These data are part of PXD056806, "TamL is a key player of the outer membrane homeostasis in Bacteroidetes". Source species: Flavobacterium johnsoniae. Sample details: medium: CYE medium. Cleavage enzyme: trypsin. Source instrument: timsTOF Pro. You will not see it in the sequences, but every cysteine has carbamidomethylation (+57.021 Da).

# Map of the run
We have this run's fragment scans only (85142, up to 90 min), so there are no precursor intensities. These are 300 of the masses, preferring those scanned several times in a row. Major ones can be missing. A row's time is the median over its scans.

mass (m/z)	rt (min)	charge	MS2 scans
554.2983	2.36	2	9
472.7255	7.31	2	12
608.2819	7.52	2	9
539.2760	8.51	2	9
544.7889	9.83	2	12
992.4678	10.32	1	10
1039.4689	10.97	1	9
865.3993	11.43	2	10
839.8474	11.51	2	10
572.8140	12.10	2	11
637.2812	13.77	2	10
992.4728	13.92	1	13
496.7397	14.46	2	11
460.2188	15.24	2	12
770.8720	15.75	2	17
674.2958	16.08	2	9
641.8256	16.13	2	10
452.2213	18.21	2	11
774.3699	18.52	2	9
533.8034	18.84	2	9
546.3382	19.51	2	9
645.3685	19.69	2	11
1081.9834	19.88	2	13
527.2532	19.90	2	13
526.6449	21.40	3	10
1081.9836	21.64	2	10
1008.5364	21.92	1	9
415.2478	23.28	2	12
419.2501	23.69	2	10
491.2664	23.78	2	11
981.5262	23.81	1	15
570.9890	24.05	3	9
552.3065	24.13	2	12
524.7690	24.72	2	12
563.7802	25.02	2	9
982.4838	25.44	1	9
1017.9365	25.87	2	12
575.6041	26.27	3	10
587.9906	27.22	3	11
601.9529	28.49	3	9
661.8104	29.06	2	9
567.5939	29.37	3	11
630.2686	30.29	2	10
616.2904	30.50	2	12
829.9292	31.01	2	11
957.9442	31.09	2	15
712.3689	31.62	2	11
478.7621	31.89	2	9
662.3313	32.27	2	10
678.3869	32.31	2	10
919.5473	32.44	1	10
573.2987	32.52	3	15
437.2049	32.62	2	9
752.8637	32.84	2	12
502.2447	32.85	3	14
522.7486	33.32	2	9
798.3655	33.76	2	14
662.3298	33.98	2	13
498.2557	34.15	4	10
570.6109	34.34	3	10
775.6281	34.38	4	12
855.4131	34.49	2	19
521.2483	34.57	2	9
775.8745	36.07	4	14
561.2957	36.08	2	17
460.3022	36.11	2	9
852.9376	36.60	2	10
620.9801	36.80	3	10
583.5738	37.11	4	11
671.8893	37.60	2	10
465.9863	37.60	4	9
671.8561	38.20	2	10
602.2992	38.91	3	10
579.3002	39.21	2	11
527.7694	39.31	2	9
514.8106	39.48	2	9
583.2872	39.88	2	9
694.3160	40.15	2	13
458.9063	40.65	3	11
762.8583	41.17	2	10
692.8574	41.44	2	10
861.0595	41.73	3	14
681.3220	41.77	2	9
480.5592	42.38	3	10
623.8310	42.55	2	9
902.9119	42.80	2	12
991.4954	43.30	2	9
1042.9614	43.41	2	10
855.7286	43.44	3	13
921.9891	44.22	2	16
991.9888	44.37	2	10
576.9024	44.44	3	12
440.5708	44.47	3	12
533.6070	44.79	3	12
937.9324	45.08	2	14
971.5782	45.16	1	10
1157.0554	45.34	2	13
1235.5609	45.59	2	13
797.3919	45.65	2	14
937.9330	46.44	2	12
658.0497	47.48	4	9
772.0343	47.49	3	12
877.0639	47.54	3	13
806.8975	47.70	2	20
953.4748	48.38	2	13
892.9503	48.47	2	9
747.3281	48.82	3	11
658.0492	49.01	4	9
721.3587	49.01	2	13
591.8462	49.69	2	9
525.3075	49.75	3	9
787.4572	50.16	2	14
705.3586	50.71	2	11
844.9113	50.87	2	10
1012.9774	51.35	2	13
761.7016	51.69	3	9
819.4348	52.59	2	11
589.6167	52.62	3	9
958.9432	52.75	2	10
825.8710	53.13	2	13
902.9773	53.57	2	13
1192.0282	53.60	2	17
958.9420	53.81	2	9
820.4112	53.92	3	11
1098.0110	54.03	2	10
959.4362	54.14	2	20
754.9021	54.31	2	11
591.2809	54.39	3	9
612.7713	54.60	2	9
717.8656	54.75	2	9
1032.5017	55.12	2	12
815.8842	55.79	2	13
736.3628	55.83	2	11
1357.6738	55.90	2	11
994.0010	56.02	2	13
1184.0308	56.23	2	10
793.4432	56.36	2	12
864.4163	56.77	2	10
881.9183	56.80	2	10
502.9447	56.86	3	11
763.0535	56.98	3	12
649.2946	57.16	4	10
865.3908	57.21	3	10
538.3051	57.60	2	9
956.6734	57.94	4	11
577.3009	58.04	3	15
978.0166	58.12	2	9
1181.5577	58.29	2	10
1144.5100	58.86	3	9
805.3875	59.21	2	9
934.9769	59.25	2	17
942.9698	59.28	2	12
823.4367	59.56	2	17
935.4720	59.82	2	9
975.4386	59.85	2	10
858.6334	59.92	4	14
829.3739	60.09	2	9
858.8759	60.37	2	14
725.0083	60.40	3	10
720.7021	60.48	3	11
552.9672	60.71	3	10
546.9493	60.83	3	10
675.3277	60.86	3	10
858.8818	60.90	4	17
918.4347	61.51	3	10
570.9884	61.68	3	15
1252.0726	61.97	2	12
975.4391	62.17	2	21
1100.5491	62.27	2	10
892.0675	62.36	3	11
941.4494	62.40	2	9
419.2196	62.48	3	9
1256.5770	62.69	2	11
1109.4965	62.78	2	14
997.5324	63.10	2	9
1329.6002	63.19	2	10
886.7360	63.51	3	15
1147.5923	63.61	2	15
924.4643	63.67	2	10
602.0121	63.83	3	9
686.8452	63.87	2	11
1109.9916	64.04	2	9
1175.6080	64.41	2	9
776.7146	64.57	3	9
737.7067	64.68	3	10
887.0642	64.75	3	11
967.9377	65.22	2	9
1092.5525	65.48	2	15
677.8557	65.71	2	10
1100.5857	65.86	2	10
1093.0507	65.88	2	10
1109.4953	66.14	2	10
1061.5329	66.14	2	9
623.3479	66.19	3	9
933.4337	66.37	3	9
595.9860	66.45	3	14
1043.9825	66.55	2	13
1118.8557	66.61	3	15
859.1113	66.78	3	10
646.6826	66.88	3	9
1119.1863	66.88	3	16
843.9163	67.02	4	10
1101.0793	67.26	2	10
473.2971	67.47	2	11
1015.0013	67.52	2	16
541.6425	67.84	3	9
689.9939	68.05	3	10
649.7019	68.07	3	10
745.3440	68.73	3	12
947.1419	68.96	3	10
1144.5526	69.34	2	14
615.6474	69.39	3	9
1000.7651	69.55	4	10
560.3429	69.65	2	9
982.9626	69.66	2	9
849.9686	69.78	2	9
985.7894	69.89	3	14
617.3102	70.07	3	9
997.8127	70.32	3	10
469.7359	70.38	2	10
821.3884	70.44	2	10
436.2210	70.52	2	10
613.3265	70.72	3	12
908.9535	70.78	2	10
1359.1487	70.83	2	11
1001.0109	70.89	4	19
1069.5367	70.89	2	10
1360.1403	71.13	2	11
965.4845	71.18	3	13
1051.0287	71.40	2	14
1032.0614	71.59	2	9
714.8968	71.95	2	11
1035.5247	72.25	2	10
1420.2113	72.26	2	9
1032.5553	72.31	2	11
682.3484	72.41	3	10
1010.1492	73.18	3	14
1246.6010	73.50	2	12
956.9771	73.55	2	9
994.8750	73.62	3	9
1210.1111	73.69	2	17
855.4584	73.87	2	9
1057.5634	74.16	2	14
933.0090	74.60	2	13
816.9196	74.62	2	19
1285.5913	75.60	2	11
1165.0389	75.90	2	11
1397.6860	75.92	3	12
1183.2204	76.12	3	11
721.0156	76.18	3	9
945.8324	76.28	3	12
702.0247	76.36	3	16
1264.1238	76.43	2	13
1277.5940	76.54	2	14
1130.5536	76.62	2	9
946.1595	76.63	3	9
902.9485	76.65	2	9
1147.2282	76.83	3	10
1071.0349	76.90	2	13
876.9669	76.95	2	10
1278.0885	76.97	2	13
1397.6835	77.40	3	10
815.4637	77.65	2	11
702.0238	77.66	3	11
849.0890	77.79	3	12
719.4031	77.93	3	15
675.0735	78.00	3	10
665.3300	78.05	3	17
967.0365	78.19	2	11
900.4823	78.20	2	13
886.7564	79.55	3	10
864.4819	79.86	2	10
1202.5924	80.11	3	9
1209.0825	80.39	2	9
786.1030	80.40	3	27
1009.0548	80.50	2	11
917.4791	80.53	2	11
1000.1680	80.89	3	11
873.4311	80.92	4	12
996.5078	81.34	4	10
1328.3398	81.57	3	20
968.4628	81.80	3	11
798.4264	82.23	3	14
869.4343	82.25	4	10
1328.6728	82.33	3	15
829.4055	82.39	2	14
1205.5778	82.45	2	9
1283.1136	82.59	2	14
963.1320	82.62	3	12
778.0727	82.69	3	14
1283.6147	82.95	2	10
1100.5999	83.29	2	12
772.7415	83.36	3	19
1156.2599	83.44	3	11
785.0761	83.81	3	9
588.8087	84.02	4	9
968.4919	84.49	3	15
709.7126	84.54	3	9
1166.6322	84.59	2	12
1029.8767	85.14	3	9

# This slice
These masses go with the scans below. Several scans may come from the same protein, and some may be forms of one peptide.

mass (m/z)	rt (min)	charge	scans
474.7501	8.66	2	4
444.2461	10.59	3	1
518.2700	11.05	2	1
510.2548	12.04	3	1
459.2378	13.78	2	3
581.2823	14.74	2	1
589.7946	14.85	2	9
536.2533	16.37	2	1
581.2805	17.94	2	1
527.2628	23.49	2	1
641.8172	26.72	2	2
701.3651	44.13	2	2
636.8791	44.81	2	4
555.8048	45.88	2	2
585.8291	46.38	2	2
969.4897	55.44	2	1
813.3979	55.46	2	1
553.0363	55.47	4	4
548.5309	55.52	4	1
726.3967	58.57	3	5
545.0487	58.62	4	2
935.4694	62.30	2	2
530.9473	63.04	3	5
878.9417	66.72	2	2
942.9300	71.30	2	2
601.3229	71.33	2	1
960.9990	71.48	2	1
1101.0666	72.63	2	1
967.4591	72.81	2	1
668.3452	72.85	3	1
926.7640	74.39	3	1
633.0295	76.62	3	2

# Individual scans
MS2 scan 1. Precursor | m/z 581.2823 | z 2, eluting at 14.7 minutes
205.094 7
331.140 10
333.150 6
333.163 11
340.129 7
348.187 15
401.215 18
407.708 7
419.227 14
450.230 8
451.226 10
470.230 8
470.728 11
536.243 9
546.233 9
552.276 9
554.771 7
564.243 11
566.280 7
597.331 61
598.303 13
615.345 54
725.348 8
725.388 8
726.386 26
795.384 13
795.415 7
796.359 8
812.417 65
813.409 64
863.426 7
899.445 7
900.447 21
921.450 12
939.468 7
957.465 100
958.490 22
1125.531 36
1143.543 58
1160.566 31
Shortlist: {"GFGSSQ(-nh3)PVASNK": "70%"}
Protein: OmpA/MotB domain protein (Fjoh_0697, A5FM39), if the peptide is right
What each peak is: 205.094 [b2], 331.140 [b4-H2O], 348.187 [y3], 401.215 [y4-H2O], 419.227 [y4], 470.230 [y10-H2O 2+], 470.728 [y10-NH3 2+], 597.331 [y6-H2O], 615.345 [y6], 726.386 [y7], 795.384 [y8-H2O], 796.359 [b9-H2O], 813.409 [y8], 900.447 [y9], 939.468 [y10-H2O], 957.465 [y10]

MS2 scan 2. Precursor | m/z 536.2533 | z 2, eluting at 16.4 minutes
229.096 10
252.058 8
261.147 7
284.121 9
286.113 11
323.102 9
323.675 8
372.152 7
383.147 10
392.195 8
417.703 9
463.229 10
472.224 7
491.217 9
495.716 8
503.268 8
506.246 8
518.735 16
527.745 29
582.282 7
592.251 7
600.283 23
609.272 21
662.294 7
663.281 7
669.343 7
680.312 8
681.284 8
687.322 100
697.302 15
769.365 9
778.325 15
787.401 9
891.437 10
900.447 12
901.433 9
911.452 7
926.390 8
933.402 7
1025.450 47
Shortlist: {"GNNVSHAMNK": "99%"}
Protein: Large ribosomal subunit protein bL28 (rpmB, A5F9Z1)
What each peak is: 286.113 [b3], 392.195 [y3], 463.229 [y4], 472.224 [b5], 527.745 [prec-NH3 2+], 592.251 [b6-NH3], 600.283 [y5], 609.272 [b6], 662.294 [b7-H2O], 663.281 [b7-NH3], 680.312 [b7], 687.322 [y6], 769.365 [y7-NH3], 900.447 [y8]

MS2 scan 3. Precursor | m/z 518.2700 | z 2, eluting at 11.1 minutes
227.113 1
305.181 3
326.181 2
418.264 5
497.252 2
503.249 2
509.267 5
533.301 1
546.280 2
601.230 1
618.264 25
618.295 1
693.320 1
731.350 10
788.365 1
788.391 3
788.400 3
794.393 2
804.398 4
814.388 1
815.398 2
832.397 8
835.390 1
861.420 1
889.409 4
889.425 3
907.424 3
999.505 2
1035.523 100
Shortlist: {"SRVCDLTGK": "99%"}
Protein: Large ribosomal subunit protein bL28 (rpmB, A5F9Z1)
What each peak is: 227.113 [b2-NH3], 305.181 [y3], 326.181 [b3-NH3], 418.264 [y4], 503.249 [b4], 509.267 [prec-H2O 2+], 533.301 [y5], 601.230 [b5-NH3], 618.264 [b5], 693.320 [y6], 731.350 [b6], 804.398 [a7], 814.388 [b7-H2O], 832.397 [b7], 861.420 [a8], 889.425 [b8], 1035.523 [prec]

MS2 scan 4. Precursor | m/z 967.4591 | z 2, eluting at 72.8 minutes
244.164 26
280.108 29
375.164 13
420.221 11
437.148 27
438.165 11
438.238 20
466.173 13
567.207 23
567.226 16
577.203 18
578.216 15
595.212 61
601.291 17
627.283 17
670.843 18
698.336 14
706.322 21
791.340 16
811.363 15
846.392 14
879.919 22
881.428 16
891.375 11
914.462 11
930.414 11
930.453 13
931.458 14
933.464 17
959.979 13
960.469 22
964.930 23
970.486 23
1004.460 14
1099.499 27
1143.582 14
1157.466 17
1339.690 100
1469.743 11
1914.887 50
Shortlist: {"ASCFEPVNVLSEYQYK": "90%"}
Protein: Alpha-2-macroglobulin domain protein (Fjoh_0415, A5FMW7)
What each peak is: 420.221 [y3-H2O], 437.148 [CFE internal], 438.238 [y3], 466.173 [b4], 567.226 [a5], 577.203 [b5-H2O], 595.212 [b5], 601.291 [y4], 791.340 [b7], 879.919 [y14-NH3 2+], 930.453 [y7], 931.458 [y7 isotope], 1004.460 [b9], 1143.582 [y9], 1339.690 [y11]

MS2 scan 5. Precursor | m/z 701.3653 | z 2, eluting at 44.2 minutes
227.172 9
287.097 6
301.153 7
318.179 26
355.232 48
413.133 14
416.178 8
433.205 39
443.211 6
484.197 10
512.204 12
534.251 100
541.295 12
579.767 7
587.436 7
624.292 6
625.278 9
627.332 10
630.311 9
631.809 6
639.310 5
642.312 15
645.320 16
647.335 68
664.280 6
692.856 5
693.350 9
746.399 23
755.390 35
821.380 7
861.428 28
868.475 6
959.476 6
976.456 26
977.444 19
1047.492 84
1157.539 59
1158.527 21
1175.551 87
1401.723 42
Shortlist: no reliable match
Seems to contain ions of: LLQADDVITNNGK [z=2] - 318.179 [y3], 355.232 [b3], 541.295 [b5], 755.390 [b7], 868.475 [b8]

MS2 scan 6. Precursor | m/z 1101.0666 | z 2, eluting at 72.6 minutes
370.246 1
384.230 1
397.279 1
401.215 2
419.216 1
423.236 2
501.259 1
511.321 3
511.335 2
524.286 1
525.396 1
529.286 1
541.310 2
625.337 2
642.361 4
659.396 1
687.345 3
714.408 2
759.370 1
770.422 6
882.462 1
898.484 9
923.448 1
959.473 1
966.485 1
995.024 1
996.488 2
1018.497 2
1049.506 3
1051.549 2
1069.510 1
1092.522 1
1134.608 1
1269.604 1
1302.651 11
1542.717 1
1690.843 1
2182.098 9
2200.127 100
Shortlist: unassigned
Seems to contain ions of: VIGQIMQQPGVQYAYTTFR [z=2] - 423.236 [y3], 511.321 [b5], 524.286 [y4], 642.361 [b6], 687.345 [y5], 770.422 [b7], 898.484 [b8], 1049.506 [y8], 1302.651 [y11]

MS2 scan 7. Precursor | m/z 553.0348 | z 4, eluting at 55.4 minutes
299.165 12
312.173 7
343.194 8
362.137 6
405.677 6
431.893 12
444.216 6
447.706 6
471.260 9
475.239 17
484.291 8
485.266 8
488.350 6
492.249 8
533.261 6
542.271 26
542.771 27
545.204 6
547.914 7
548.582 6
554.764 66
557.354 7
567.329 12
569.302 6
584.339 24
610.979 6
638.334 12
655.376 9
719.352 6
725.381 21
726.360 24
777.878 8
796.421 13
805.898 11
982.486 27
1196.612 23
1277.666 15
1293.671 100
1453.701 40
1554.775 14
Shortlist: {"ATVAQIATCPITGEAHLYHR": "99%"}
Protein: Large ribosomal subunit protein bL32 (rpmF, A5FM90)
What each peak is: 312.173 [y2], 343.194 [b4], 431.893 [y11 3+], 471.260 [b5], 475.239 [y3], 533.261 [y9-H2O 2+], 542.271 [y9 2+], 542.771 [y9 2+ isotope], 584.339 [b6], 638.334 [y11-H2O 2+], 655.376 [b7], 725.381 [y5], 777.878 [y13 2+], 796.421 [y6], 982.486 [y8], 1196.612 [y10], 1293.671 [y11], 1453.701 [y12]

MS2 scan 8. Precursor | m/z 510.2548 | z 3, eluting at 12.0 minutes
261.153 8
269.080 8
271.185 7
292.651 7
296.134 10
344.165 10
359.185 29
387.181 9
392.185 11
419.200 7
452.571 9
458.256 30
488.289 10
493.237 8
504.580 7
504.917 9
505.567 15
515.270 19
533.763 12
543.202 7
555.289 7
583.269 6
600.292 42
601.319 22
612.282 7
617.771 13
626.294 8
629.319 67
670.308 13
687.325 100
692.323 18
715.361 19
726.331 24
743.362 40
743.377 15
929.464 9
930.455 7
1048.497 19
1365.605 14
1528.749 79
Relative to scan 2, this peptide measures about 457.25 Da heavier. Shared peaks include that scan's y5 and y6. Shifted by that mass: scan 2's b3 to 743.362 (b7 here), b5 to 929.464 (b9 here).
Shortlist: {"RAMVGNNVSHAMNK": "99%"}
Protein: Large ribosomal subunit protein bL28 (rpmB, A5F9Z1)
What each peak is: 261.153 [y2], 296.134 [SHA internal], 344.165 [y6 2+], 359.185 [b3], 458.256 [b4], 504.580 [prec-NH3 3+], 504.917 [prec-NH3 3+ isotope], 515.270 [b5], 533.763 [b10 2+], 583.269 [y5-NH3], 600.292 [y5], 626.294 [b12-NH3 2+], 629.319 [b6], 687.325 [y6], 726.331 [b7-NH3], 743.362 [b7], 929.464 [b9], 1365.605 [b13-NH3], 1528.749 [prec]

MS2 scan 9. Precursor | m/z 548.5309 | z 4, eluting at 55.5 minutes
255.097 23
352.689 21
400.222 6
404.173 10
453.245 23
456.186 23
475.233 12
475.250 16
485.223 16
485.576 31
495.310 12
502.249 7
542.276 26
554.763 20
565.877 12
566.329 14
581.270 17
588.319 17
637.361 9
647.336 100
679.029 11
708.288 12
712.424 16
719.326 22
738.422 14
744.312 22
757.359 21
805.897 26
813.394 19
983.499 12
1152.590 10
Shortlist: {"AT(-h2o)VAQIATCPITGEAHLYHR": "35%"}
Protein: Large ribosomal subunit protein bL32 (rpmF, A5FM90), if the peptide is right
What each peak is: 453.245 [b5], 475.233 [y3], 542.276 [y9 2+], 566.329 [b6], 588.319 [y4], 637.361 [b7], 647.336 [y11 2+], 738.422 [b8], 813.394 [y14 2+]

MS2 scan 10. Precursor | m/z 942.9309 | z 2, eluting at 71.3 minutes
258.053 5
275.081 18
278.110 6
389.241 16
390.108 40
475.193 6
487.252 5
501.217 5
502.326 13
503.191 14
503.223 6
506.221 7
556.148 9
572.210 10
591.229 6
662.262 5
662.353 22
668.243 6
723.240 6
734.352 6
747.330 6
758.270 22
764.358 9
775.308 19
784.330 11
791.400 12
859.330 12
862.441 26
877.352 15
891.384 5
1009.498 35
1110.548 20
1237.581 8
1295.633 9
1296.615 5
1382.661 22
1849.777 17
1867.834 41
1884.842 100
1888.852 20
Shortlist: {"NCDLSNATFAECILEK": "99%"}
Protein: Uncharacterized protein YjbI, contains pentapeptide repeats (SAMN05444388_103163, A0A1M5KRE9)
What each peak is: 258.053 [b2-NH3], 275.081 [b2], 389.241 [y3], 390.108 [b3], 502.326 [y4], 503.191 [b4], 572.210 [b5-H2O], 662.353 [y5], 758.270 [b7-NH3], 775.308 [b7], 791.400 [y6], 859.330 [b8-NH3], 862.441 [y7], 1009.498 [y8], 1110.548 [y9], 1295.633 [y11], 1382.661 [y12], 1884.842 [prec]

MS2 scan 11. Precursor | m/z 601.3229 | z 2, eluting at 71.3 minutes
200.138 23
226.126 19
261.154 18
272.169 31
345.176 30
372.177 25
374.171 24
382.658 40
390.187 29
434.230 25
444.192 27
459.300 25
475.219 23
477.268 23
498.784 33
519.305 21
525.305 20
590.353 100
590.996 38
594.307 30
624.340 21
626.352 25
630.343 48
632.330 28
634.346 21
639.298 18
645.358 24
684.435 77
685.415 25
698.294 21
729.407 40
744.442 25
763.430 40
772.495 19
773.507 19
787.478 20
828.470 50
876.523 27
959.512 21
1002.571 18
Shortlist: {"ELMVVPNFPR": "99%"}
Protein: Alpha-2-macroglobulin domain protein (Fjoh_0415, A5FMW7)
What each peak is: 272.169 [y2], 374.171 [b3], 630.343 [y5], 729.407 [y6], 828.470 [y7], 959.512 [y8]

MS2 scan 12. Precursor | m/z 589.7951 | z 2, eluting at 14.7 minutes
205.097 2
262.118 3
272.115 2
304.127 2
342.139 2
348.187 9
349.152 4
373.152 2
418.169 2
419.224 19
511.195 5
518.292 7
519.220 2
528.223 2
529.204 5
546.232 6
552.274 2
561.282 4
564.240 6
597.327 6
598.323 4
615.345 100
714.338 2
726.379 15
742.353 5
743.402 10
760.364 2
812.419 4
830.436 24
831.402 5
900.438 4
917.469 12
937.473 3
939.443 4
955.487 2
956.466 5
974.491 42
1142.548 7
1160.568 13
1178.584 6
Shortlist: {"GFGSSQPVASNK": "99%"}
Protein: OmpA/MotB domain protein (Fjoh_0697, A5FM39)
What each peak is: 205.097 [b2], 262.118 [b3], 348.187 [y3], 349.152 [b4], 418.169 [b5-H2O], 419.224 [y4], 518.292 [y5], 546.232 [b6-H2O], 552.274 [y11-H2O 2+], 561.282 [y11 2+], 564.240 [b6], 598.323 [y6-NH3], 615.345 [y6], 726.379 [y7-NH3], 742.353 [b8-H2O], 743.402 [y7], 760.364 [b8], 812.419 [y8-H2O], 830.436 [y8], 831.402 [b9], 917.469 [y9], 974.491 [y10], 1178.584 [prec]

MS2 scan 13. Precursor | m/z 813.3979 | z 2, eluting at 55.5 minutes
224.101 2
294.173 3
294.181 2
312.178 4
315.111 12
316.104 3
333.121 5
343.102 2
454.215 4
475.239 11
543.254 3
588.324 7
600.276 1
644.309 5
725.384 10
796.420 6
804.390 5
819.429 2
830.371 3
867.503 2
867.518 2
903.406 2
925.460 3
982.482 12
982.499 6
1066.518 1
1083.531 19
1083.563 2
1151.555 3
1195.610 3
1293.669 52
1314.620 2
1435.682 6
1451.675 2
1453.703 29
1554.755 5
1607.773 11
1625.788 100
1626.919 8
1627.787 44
Compared with scan 7, the neutral mass is about 583.33 Da lighter. Recurring here: that scan's y2, y3, y5, y6, y8, y11 and y12.
Shortlist: {"ATCPITGEAHLYHR": "99%"}
Protein: Large ribosomal subunit protein bL32 (rpmF, A5FM90)
What each peak is: 312.178 [y2], 315.111 [b3-H2O], 333.121 [b3], 475.239 [y3], 543.254 [b5], 588.324 [y4], 644.309 [b6], 725.384 [y5], 796.420 [y6], 804.390 [prec-H2O 2+], 830.371 [b8], 925.460 [y7], 982.482 [y8], 1066.518 [y9-NH3], 1083.531 [y9], 1151.555 [b11], 1293.669 [y11], 1314.620 [b12], 1435.682 [y12-H2O], 1451.675 [b13], 1453.703 [y12], 1554.755 [y13], 1625.788 [prec]

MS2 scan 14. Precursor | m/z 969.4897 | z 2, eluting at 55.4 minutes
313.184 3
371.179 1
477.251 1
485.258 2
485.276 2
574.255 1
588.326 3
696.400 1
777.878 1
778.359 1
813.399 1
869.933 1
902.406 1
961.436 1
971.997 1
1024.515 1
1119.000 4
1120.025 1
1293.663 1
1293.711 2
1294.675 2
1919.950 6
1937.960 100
Relative to scan 7, the neutral mass is about 271.15 Da lighter. Recurring here: that scan's y11 and y13 2+. Shifted by that mass: that scan's b6 to 313.184 (b3 here).
Shortlist: {"AQIATCPITGEAHLYHR": "90%"}
Protein: Large ribosomal subunit protein bL32 (rpmF, A5FM90)
What each peak is: 313.184 [b3], 485.276 [b5], 588.326 [y4], 777.878 [y13 2+], 813.399 [y14 2+], 869.933 [y15 2+], 1293.663 [y11], 1294.675 [y11 isotope], 1937.960 [prec]

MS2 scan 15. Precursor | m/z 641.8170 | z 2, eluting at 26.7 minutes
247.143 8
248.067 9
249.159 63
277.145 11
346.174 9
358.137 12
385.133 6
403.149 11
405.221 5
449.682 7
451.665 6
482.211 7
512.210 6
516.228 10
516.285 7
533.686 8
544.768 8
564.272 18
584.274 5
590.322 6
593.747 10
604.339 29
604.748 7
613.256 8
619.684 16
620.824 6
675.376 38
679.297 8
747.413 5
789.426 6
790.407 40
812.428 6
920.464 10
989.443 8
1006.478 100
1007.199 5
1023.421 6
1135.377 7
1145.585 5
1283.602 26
Shortlist: unassigned

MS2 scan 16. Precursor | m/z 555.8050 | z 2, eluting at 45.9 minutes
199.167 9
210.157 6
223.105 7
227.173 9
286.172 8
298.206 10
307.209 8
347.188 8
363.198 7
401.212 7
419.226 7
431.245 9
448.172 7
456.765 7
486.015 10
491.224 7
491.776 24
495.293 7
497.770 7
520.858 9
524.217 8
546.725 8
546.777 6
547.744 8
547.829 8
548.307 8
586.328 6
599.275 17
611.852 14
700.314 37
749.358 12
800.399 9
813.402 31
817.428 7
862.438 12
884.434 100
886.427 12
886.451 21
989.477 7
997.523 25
Shortlist: {"IIALTSYDSK": "99%"}
Protein: Two component transcriptional regulator, LuxR family (Fjoh_0036, A5FNZ8)
What each peak is: 227.173 [b2], 599.275 [y5], 700.314 [y6], 813.402 [y7], 884.434 [y8], 997.523 [y9]

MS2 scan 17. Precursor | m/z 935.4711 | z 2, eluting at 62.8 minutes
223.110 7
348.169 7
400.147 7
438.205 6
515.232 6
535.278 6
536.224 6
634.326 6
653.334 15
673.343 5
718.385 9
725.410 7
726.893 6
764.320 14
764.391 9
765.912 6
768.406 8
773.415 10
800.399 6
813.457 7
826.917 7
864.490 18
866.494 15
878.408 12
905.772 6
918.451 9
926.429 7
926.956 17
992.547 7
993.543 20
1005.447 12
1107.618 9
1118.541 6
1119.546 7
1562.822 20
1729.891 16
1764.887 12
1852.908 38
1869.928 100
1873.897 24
Shortlist: unknown
Seems to contain ions of: SNHVTIVLGAINNTQSNS [z=2] - 764.320 [y7], 864.490 [b8], 992.547 [b10], 1118.541 [y11], 1562.822 [b15]

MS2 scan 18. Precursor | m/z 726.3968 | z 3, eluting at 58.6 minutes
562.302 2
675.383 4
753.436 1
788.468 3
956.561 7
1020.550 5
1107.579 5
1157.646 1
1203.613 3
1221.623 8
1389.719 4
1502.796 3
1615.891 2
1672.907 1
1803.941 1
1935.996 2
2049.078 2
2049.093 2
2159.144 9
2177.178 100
Shortlist: {"KLGQVVEHESNPAILGMINK": "99%"}
Protein: Large ribosomal subunit protein uL30 (rpmD, A5FN03)
What each peak is: 562.302 [y5], 675.383 [y6], 788.468 [y7], 956.561 [y9], 1020.550 [b9], 1107.579 [b10], 1157.646 [y11], 1203.613 [b11-H2O], 1221.623 [b11], 1389.719 [b13], 1502.796 [b14], 1615.891 [b15], 1672.907 [b16], 1803.941 [b17], 1935.996 [y18], 2049.078 [y19], 2177.178 [prec]

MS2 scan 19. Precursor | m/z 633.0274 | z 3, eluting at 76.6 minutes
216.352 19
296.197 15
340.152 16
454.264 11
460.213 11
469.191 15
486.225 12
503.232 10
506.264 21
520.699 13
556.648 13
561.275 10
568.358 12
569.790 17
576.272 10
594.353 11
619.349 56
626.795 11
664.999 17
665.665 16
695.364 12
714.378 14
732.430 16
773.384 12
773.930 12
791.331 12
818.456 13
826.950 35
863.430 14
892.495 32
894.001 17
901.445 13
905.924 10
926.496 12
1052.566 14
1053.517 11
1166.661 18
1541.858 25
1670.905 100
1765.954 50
Shortlist: {"LLENEIKPDIIIMDLK": "90%"}
Protein: Two component transcriptional regulator, LuxR family (Fjoh_0036, A5FNZ8)
What each peak is: 454.264 [IKPD internal], 506.264 [y4], 619.349 [y5], 695.364 [b6-NH3], 732.430 [y6], 826.950 [y14-H2O 2+], 892.495 [y15 2+], 1052.566 [b9], 1541.858 [y13], 1670.905 [y14]

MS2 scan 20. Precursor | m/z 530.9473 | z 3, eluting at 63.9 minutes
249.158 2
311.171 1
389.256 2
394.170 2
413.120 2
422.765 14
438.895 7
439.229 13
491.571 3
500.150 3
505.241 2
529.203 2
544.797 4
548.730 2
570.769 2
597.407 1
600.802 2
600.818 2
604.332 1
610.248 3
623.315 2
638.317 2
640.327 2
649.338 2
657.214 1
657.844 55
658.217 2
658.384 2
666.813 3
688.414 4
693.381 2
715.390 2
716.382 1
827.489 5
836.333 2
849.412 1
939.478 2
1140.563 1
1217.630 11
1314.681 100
Shortlist: {"YLPEEDRWITLR": "99%"}
Protein: Large ribosomal subunit protein bL28 (rpmB, A5F9Z1)
What each peak is: 249.158 [a2], 389.256 [y3], 422.765 [y6 2+], 544.797 [y8 2+], 600.802 [y9-NH3 2+], 657.844 [y10 2+], 688.414 [y5], 827.489 [y6-NH3], 1217.630 [y9], 1314.681 [y10]

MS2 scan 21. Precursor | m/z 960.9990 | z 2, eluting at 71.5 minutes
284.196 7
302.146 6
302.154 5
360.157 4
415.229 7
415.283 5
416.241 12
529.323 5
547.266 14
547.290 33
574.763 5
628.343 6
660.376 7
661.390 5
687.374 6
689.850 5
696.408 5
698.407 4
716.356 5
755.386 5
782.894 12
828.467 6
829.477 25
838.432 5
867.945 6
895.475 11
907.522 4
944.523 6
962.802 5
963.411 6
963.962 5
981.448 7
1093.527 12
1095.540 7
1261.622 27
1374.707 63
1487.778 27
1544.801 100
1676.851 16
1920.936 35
Shortlist: {"LGQVVEHESNPAILGMIN": "90%"}
Protein: Large ribosomal subunit protein uL30 (rpmD, A5FN03)
What each peak is: 284.196 [ILG internal], 302.154 [LGM internal], 360.157 [y3-NH3], 547.266 [b10 2+], 547.290 [y5], 660.376 [y6], 828.467 [y8], 838.432 [b16 2+], 1093.527 [b10], 1261.622 [b12], 1374.707 [b13], 1487.778 [b14], 1544.801 [b15]

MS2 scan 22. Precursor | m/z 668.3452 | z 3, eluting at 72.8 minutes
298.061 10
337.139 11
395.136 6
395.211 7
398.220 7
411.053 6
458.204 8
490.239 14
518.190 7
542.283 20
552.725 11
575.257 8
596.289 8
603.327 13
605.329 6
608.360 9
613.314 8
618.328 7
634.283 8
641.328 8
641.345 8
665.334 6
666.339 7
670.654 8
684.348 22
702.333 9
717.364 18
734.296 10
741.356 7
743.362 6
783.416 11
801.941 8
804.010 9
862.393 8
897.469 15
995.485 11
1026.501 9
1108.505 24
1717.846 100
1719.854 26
Shortlist: {"TAIPINAMHGDLQVFGYR": "90%"}
Protein: Phosphoribosyl 1,2-cyclic phosphate phosphodiesterase (SAMN05444388_105188, A0A1M5P040)
What each peak is: 395.211 [y3], 542.283 [y4], 596.289 [y10 2+], 641.345 [y5], 1717.846 [y15]

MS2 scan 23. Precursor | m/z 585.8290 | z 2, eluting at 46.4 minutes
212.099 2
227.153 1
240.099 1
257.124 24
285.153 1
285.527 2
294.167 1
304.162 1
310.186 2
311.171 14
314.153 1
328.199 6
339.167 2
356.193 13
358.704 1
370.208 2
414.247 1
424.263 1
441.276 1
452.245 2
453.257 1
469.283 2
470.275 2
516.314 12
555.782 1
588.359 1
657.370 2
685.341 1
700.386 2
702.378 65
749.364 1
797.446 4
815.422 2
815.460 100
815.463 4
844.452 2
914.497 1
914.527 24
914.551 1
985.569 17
Shortlist: {"ANAVLN(deam)ALVER": "95%"}
Protein: OmpA/MotB domain protein (Fjoh_0697, A5FM39)
What each peak is: 240.099 [b3-NH3], 257.124 [b3], 304.162 [y2], 328.199 [a4], 339.167 [b4-NH3], 356.193 [b4], 516.314 [y4], 702.378 [y6], 797.446 [y7-H2O], 815.463 [y7], 914.527 [y8], 985.569 [y9]

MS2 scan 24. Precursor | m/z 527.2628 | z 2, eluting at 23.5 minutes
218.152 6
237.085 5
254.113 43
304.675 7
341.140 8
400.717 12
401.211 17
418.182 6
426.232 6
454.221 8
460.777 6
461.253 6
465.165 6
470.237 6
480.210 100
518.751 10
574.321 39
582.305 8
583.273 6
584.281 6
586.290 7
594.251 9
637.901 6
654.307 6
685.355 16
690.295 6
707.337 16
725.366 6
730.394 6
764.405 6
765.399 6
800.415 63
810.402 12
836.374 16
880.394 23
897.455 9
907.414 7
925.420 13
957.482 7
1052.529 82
Shortlist: {"GVN(-nh3)PENLEAK": "65%"}
Protein: OmpA/MotB domain protein (Fjoh_0697, A5FM39), if the peptide is right
What each peak is: 218.152 [y2], 237.085 [b3-NH3], 254.113 [b3], 400.717 [y7 2+], 480.210 [b5], 518.751 [prec-NH3 2+], 574.321 [y5], 583.273 [PENLE internal], 594.251 [b6], 654.307 [PENLEA internal], 685.355 [y6-H2O], 707.337 [b7], 800.415 [y7], 836.374 [b8], 880.394 [y8-NH3], 907.414 [b9]

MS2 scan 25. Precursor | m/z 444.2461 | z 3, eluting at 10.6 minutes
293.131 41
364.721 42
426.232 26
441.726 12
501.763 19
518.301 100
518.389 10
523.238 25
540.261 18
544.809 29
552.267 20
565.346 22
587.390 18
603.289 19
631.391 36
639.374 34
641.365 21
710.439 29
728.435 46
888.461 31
Shortlist: {"SKINCPLSQKR": "99%"}
Protein: Large ribosomal subunit protein uL30 (rpmD, A5FN03)
What each peak is: 364.721 [y6 2+], 426.232 [b4-NH3], 441.726 [b8-H2O 2+], 501.763 [y8 2+], 518.301 [y4], 603.289 [b5], 631.391 [y5], 728.435 [y6], 888.461 [y7]

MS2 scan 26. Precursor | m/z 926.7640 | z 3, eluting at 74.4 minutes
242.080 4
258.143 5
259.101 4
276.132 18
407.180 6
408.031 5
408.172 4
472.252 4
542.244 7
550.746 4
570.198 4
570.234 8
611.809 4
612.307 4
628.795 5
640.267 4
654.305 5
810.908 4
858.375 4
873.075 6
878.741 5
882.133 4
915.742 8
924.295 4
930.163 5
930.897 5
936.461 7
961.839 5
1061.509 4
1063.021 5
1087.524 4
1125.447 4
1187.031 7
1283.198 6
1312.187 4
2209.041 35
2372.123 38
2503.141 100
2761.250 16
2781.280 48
Shortlist: {"FQMYSSDWIDGLNPNKDIYTENK": "90%"}
Protein: Glutamate dehydrogenase (SAMN05444388_109105, A0A1M5S2S7)
What each peak is: 276.132 [b2], 407.180 [b3], 542.244 [a4], 570.234 [b4], 654.305 [y5], 810.908 [y14 2+], 1061.509 [y18 2+], 2209.041 [y19], 2372.123 [y20], 2503.141 [y21]

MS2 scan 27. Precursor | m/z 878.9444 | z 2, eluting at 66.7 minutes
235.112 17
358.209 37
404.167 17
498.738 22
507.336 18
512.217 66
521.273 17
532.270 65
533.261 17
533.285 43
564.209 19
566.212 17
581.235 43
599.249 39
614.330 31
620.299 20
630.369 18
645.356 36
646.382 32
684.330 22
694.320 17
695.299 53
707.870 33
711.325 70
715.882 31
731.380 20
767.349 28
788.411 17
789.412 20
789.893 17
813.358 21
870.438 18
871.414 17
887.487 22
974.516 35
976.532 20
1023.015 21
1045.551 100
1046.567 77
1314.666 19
Shortlist: {"YYANSLASEIISSNPK": "98%"}
Protein: Alpha-2-macroglobulin domain protein (Fjoh_0415, A5FMW7)
What each peak is: 358.209 [y3], 512.217 [b4], 532.270 [y5], 581.235 [b5-H2O], 599.249 [b5], 614.330 [y12-H2O 2+], 645.356 [y6], 694.320 [b6-H2O], 695.299 [b6-NH3], 715.882 [y14 2+], 788.411 [y15-H2O 2+], 870.438 [prec-NH3 2+], 887.487 [y8], 974.516 [y9], 1045.551 [y10]

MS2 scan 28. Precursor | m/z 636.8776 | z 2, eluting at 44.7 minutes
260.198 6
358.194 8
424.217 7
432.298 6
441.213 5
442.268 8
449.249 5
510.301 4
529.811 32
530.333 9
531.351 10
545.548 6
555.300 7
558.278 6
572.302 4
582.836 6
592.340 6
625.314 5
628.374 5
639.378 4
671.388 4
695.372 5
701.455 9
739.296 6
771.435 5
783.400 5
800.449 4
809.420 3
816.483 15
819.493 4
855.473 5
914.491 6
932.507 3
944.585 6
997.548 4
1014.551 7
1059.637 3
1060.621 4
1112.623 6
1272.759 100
Shortlist: {"TINKN(deam)GITAVLK": "99%"}
Protein: Large ribosomal subunit protein bL28 (rpmB, A5F9Z1)
What each peak is: 260.198 [y2], 529.811 [y10 2+], 531.351 [y5], 572.302 [b5], 628.374 [prec-NH3 2+], 701.455 [y7], 816.483 [y8], 914.491 [b9], 944.585 [y9], 1272.759 [prec]

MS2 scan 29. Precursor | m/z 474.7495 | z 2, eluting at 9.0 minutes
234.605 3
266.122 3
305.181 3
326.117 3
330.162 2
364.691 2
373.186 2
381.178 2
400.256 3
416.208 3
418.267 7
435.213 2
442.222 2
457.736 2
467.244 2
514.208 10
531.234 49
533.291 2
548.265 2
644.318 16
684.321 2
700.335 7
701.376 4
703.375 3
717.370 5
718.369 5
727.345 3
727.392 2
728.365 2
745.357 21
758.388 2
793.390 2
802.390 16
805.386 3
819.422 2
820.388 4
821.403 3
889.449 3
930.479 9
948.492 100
Against scan 3, this peptide measures about 87.04 Da lighter. The peaks in common include scan 3's y3, y4 and y5. Shifted by that mass: scan 3's b4 to 416.208 (b3 here), b5 to 531.234 (b4 here), b6 to 644.318 (b5 here), b7 to 745.357 (b6 here), b8 to 802.390 (b7 here).
Shortlist: {"RVCDLTGK": "99%"}
Protein: Large ribosomal subunit protein bL28 (rpmB, A5F9Z1)
What each peak is: 266.122 [b4 2+], 305.181 [y3], 373.186 [b6 2+], 400.256 [y4-H2O], 416.208 [b3], 418.267 [y4], 514.208 [b4-NH3], 531.234 [b4], 533.291 [y5], 644.318 [b5], 717.370 [a6], 727.345 [b6-H2O], 745.357 [b6], 802.390 [b7], 948.492 [prec]

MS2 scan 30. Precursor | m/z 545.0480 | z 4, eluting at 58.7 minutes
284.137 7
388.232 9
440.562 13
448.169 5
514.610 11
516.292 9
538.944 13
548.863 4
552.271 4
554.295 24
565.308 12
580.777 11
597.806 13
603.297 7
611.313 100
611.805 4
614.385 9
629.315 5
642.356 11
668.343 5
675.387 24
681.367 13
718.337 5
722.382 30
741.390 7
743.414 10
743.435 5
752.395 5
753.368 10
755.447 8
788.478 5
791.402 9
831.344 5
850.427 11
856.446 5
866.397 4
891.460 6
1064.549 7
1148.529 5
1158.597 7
Shortlist: {"KLGQVVEHESNPAILGMINK": "60%"}
Protein: Large ribosomal subunit protein uL30 (rpmD, A5FN03), if the peptide is right
What each peak is: 554.295 [b10 2+], 611.313 [b11 2+], 675.387 [y6], 788.478 [y7]

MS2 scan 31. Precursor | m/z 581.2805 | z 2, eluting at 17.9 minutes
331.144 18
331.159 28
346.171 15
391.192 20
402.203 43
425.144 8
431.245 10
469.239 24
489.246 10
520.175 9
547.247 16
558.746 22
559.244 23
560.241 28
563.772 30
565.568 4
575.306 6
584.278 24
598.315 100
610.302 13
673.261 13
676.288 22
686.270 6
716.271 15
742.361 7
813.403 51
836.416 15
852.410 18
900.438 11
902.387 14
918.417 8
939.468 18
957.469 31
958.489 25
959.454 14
Against scan 12, the neutral mass is about 17.03 Da lighter. Shifted by that mass: that scan's y3 to 331.159, y6 to 598.315, y8 to 813.403, y9 to 900.438, y10 to 957.469.
Shortlist: {"GFGSSQPVASN(-nh3)K": "70%"}
Protein: OmpA/MotB domain protein (Fjoh_0697, A5FM39), if the peptide is right
What each peak is: 331.159 [y3], 598.315 [y6], 813.403 [y8], 900.438 [y9], 918.417 [b10], 957.469 [y10]

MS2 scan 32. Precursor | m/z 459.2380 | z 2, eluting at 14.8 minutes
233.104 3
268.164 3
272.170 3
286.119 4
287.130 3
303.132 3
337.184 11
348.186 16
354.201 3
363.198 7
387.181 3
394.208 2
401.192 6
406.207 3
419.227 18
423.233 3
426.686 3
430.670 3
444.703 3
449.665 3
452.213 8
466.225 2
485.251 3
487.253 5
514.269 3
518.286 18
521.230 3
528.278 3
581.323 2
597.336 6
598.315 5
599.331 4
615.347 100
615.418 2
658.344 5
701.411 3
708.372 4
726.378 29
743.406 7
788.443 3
Compared with scan 12, this peptide measures about 261.11 Da lighter. Recurring here: that scan's y3, y4, y5, y6 and y7. Shifted by that mass: scan 12's b6 to 303.132 (b3 here).
Shortlist: {"SSQPVASNK": "99%"}
Protein: OmpA/MotB domain protein (Fjoh_0697, A5FM39)
What each peak is: 268.164 [PVA internal], 303.132 [b3], 348.186 [y3], 363.198 [y7-H2O 2+], 419.227 [y4], 518.286 [y5], 597.336 [y6-H2O], 598.315 [y6-NH3], 615.347 [y6], 726.378 [y7-NH3], 743.406 [y7]

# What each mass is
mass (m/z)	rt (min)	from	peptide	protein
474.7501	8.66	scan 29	RVCDLTGK	rpmB
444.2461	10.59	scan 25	SKINCPLSQKR	rpmD
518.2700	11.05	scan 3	SRVCDLTGK	rpmB
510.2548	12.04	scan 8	RAMVGNNVSHAMNK	rpmB
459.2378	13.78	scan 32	SSQPVASNK	OmpA/MotB domain protein (A5FM39)
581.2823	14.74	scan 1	GFGSSQ(-nh3)PVASNK (uncertain)	OmpA/MotB domain protein (A5FM39), if the peptide is right
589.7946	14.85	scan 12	GFGSSQPVASNK	OmpA/MotB domain protein (A5FM39)
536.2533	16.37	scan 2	GNNVSHAMNK	rpmB
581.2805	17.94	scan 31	GFGSSQPVASN(-nh3)K (uncertain)	OmpA/MotB domain protein (A5FM39), if the peptide is right
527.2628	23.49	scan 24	GVN(-nh3)PENLEAK (uncertain)	OmpA/MotB domain protein (A5FM39), if the peptide is right
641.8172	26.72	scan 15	not assigned	-
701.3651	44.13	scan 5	not assigned	-
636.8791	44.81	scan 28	TINKN(deam)GITAVLK	rpmB
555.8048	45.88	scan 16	IIALTSYDSK	Two component transcriptional regulator, LuxR family (A5FNZ8)
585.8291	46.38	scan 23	ANAVLN(deam)ALVER	OmpA/MotB domain protein (A5FM39)
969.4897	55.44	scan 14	AQIATCPITGEAHLYHR	rpmF
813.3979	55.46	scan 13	ATCPITGEAHLYHR	rpmF
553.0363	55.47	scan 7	ATVAQIATCPITGEAHLYHR	rpmF
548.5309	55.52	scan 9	AT(-h2o)VAQIATCPITGEAHLYHR (only a guess)	rpmF, if the peptide is right
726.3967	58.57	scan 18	KLGQVVEHESNPAILGMINK	rpmD
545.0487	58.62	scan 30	KLGQVVEHESNPAILGMINK (uncertain)	rpmD, if the peptide is right
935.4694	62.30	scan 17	not assigned	-
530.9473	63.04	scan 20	YLPEEDRWITLR	rpmB
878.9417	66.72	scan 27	YYANSLASEIISSNPK	Alpha-2-macroglobulin domain protein (A5FMW7)
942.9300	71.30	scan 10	NCDLSNATFAECILEK	Uncharacterized protein YjbI, contains pentapeptide repeats (A0A1M5KRE9)
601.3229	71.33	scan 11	ELMVVPNFPR	Alpha-2-macroglobulin domain protein (A5FMW7)
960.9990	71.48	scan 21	LGQVVEHESNPAILGMIN	rpmD
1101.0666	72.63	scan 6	not assigned	-
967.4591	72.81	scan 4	ASCFEPVNVLSEYQYK	Alpha-2-macroglobulin domain protein (A5FMW7)
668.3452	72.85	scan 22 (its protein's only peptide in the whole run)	TAIPINAMHGDLQVFGYR	Phosphoribosyl 1,2-cyclic phosphate phosphodiesterase (A0A1M5P040) (rests on one peptide)
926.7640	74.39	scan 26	FQMYSSDWIDGLNPNKDIYTENK	Glutamate dehydrogenase (A0A1M5S2S7)
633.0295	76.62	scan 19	LLENEIKPDIIIMDLK	Two component transcriptional regulator, LuxR family (A5FNZ8)

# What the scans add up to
- Scans 2, 3, 8, 20, 28 and 29: 6 peptides of Large ribosomal subunit protein bL28 (rpmB, A5F9Z1). These scans cover residues 2-24, 39-50 and 58-69 of its 78 residues.
- Scans 4, 11 and 27: 3 peptides of Alpha-2-macroglobulin domain protein (Fjoh_0415, A5FMW7). These scans cover residues 1368-1377, 1548-1563 and 2002-2017 of its 2084 residues.
- Scans 7, 13 and 14: 3 peptides of Large ribosomal subunit protein bL32 (rpmF, A5FM90). These scans cover residues 22-41 of its 64 residues. Scan 9 may belong here too.
- Scans 12, 23 and 32: 3 peptides of OmpA/MotB domain protein (Fjoh_0697, A5FM39). These scans cover residues 431-441 and 452-463 of its 487 residues. Scans 1, 24 and 31 may belong here too.
- Scans 16 and 19: 2 peptides of Two component transcriptional regulator, LuxR family (Fjoh_0036, A5FNZ8). These scans cover residues 46-61 and 83-92 of its 221 residues.
- Scans 18, 21 and 25: 3 peptides of Large ribosomal subunit protein uL30 (rpmD, A5FN03). These scans cover residues 11-21 and 30-49 of its 60 residues. Scan 30 may belong here too.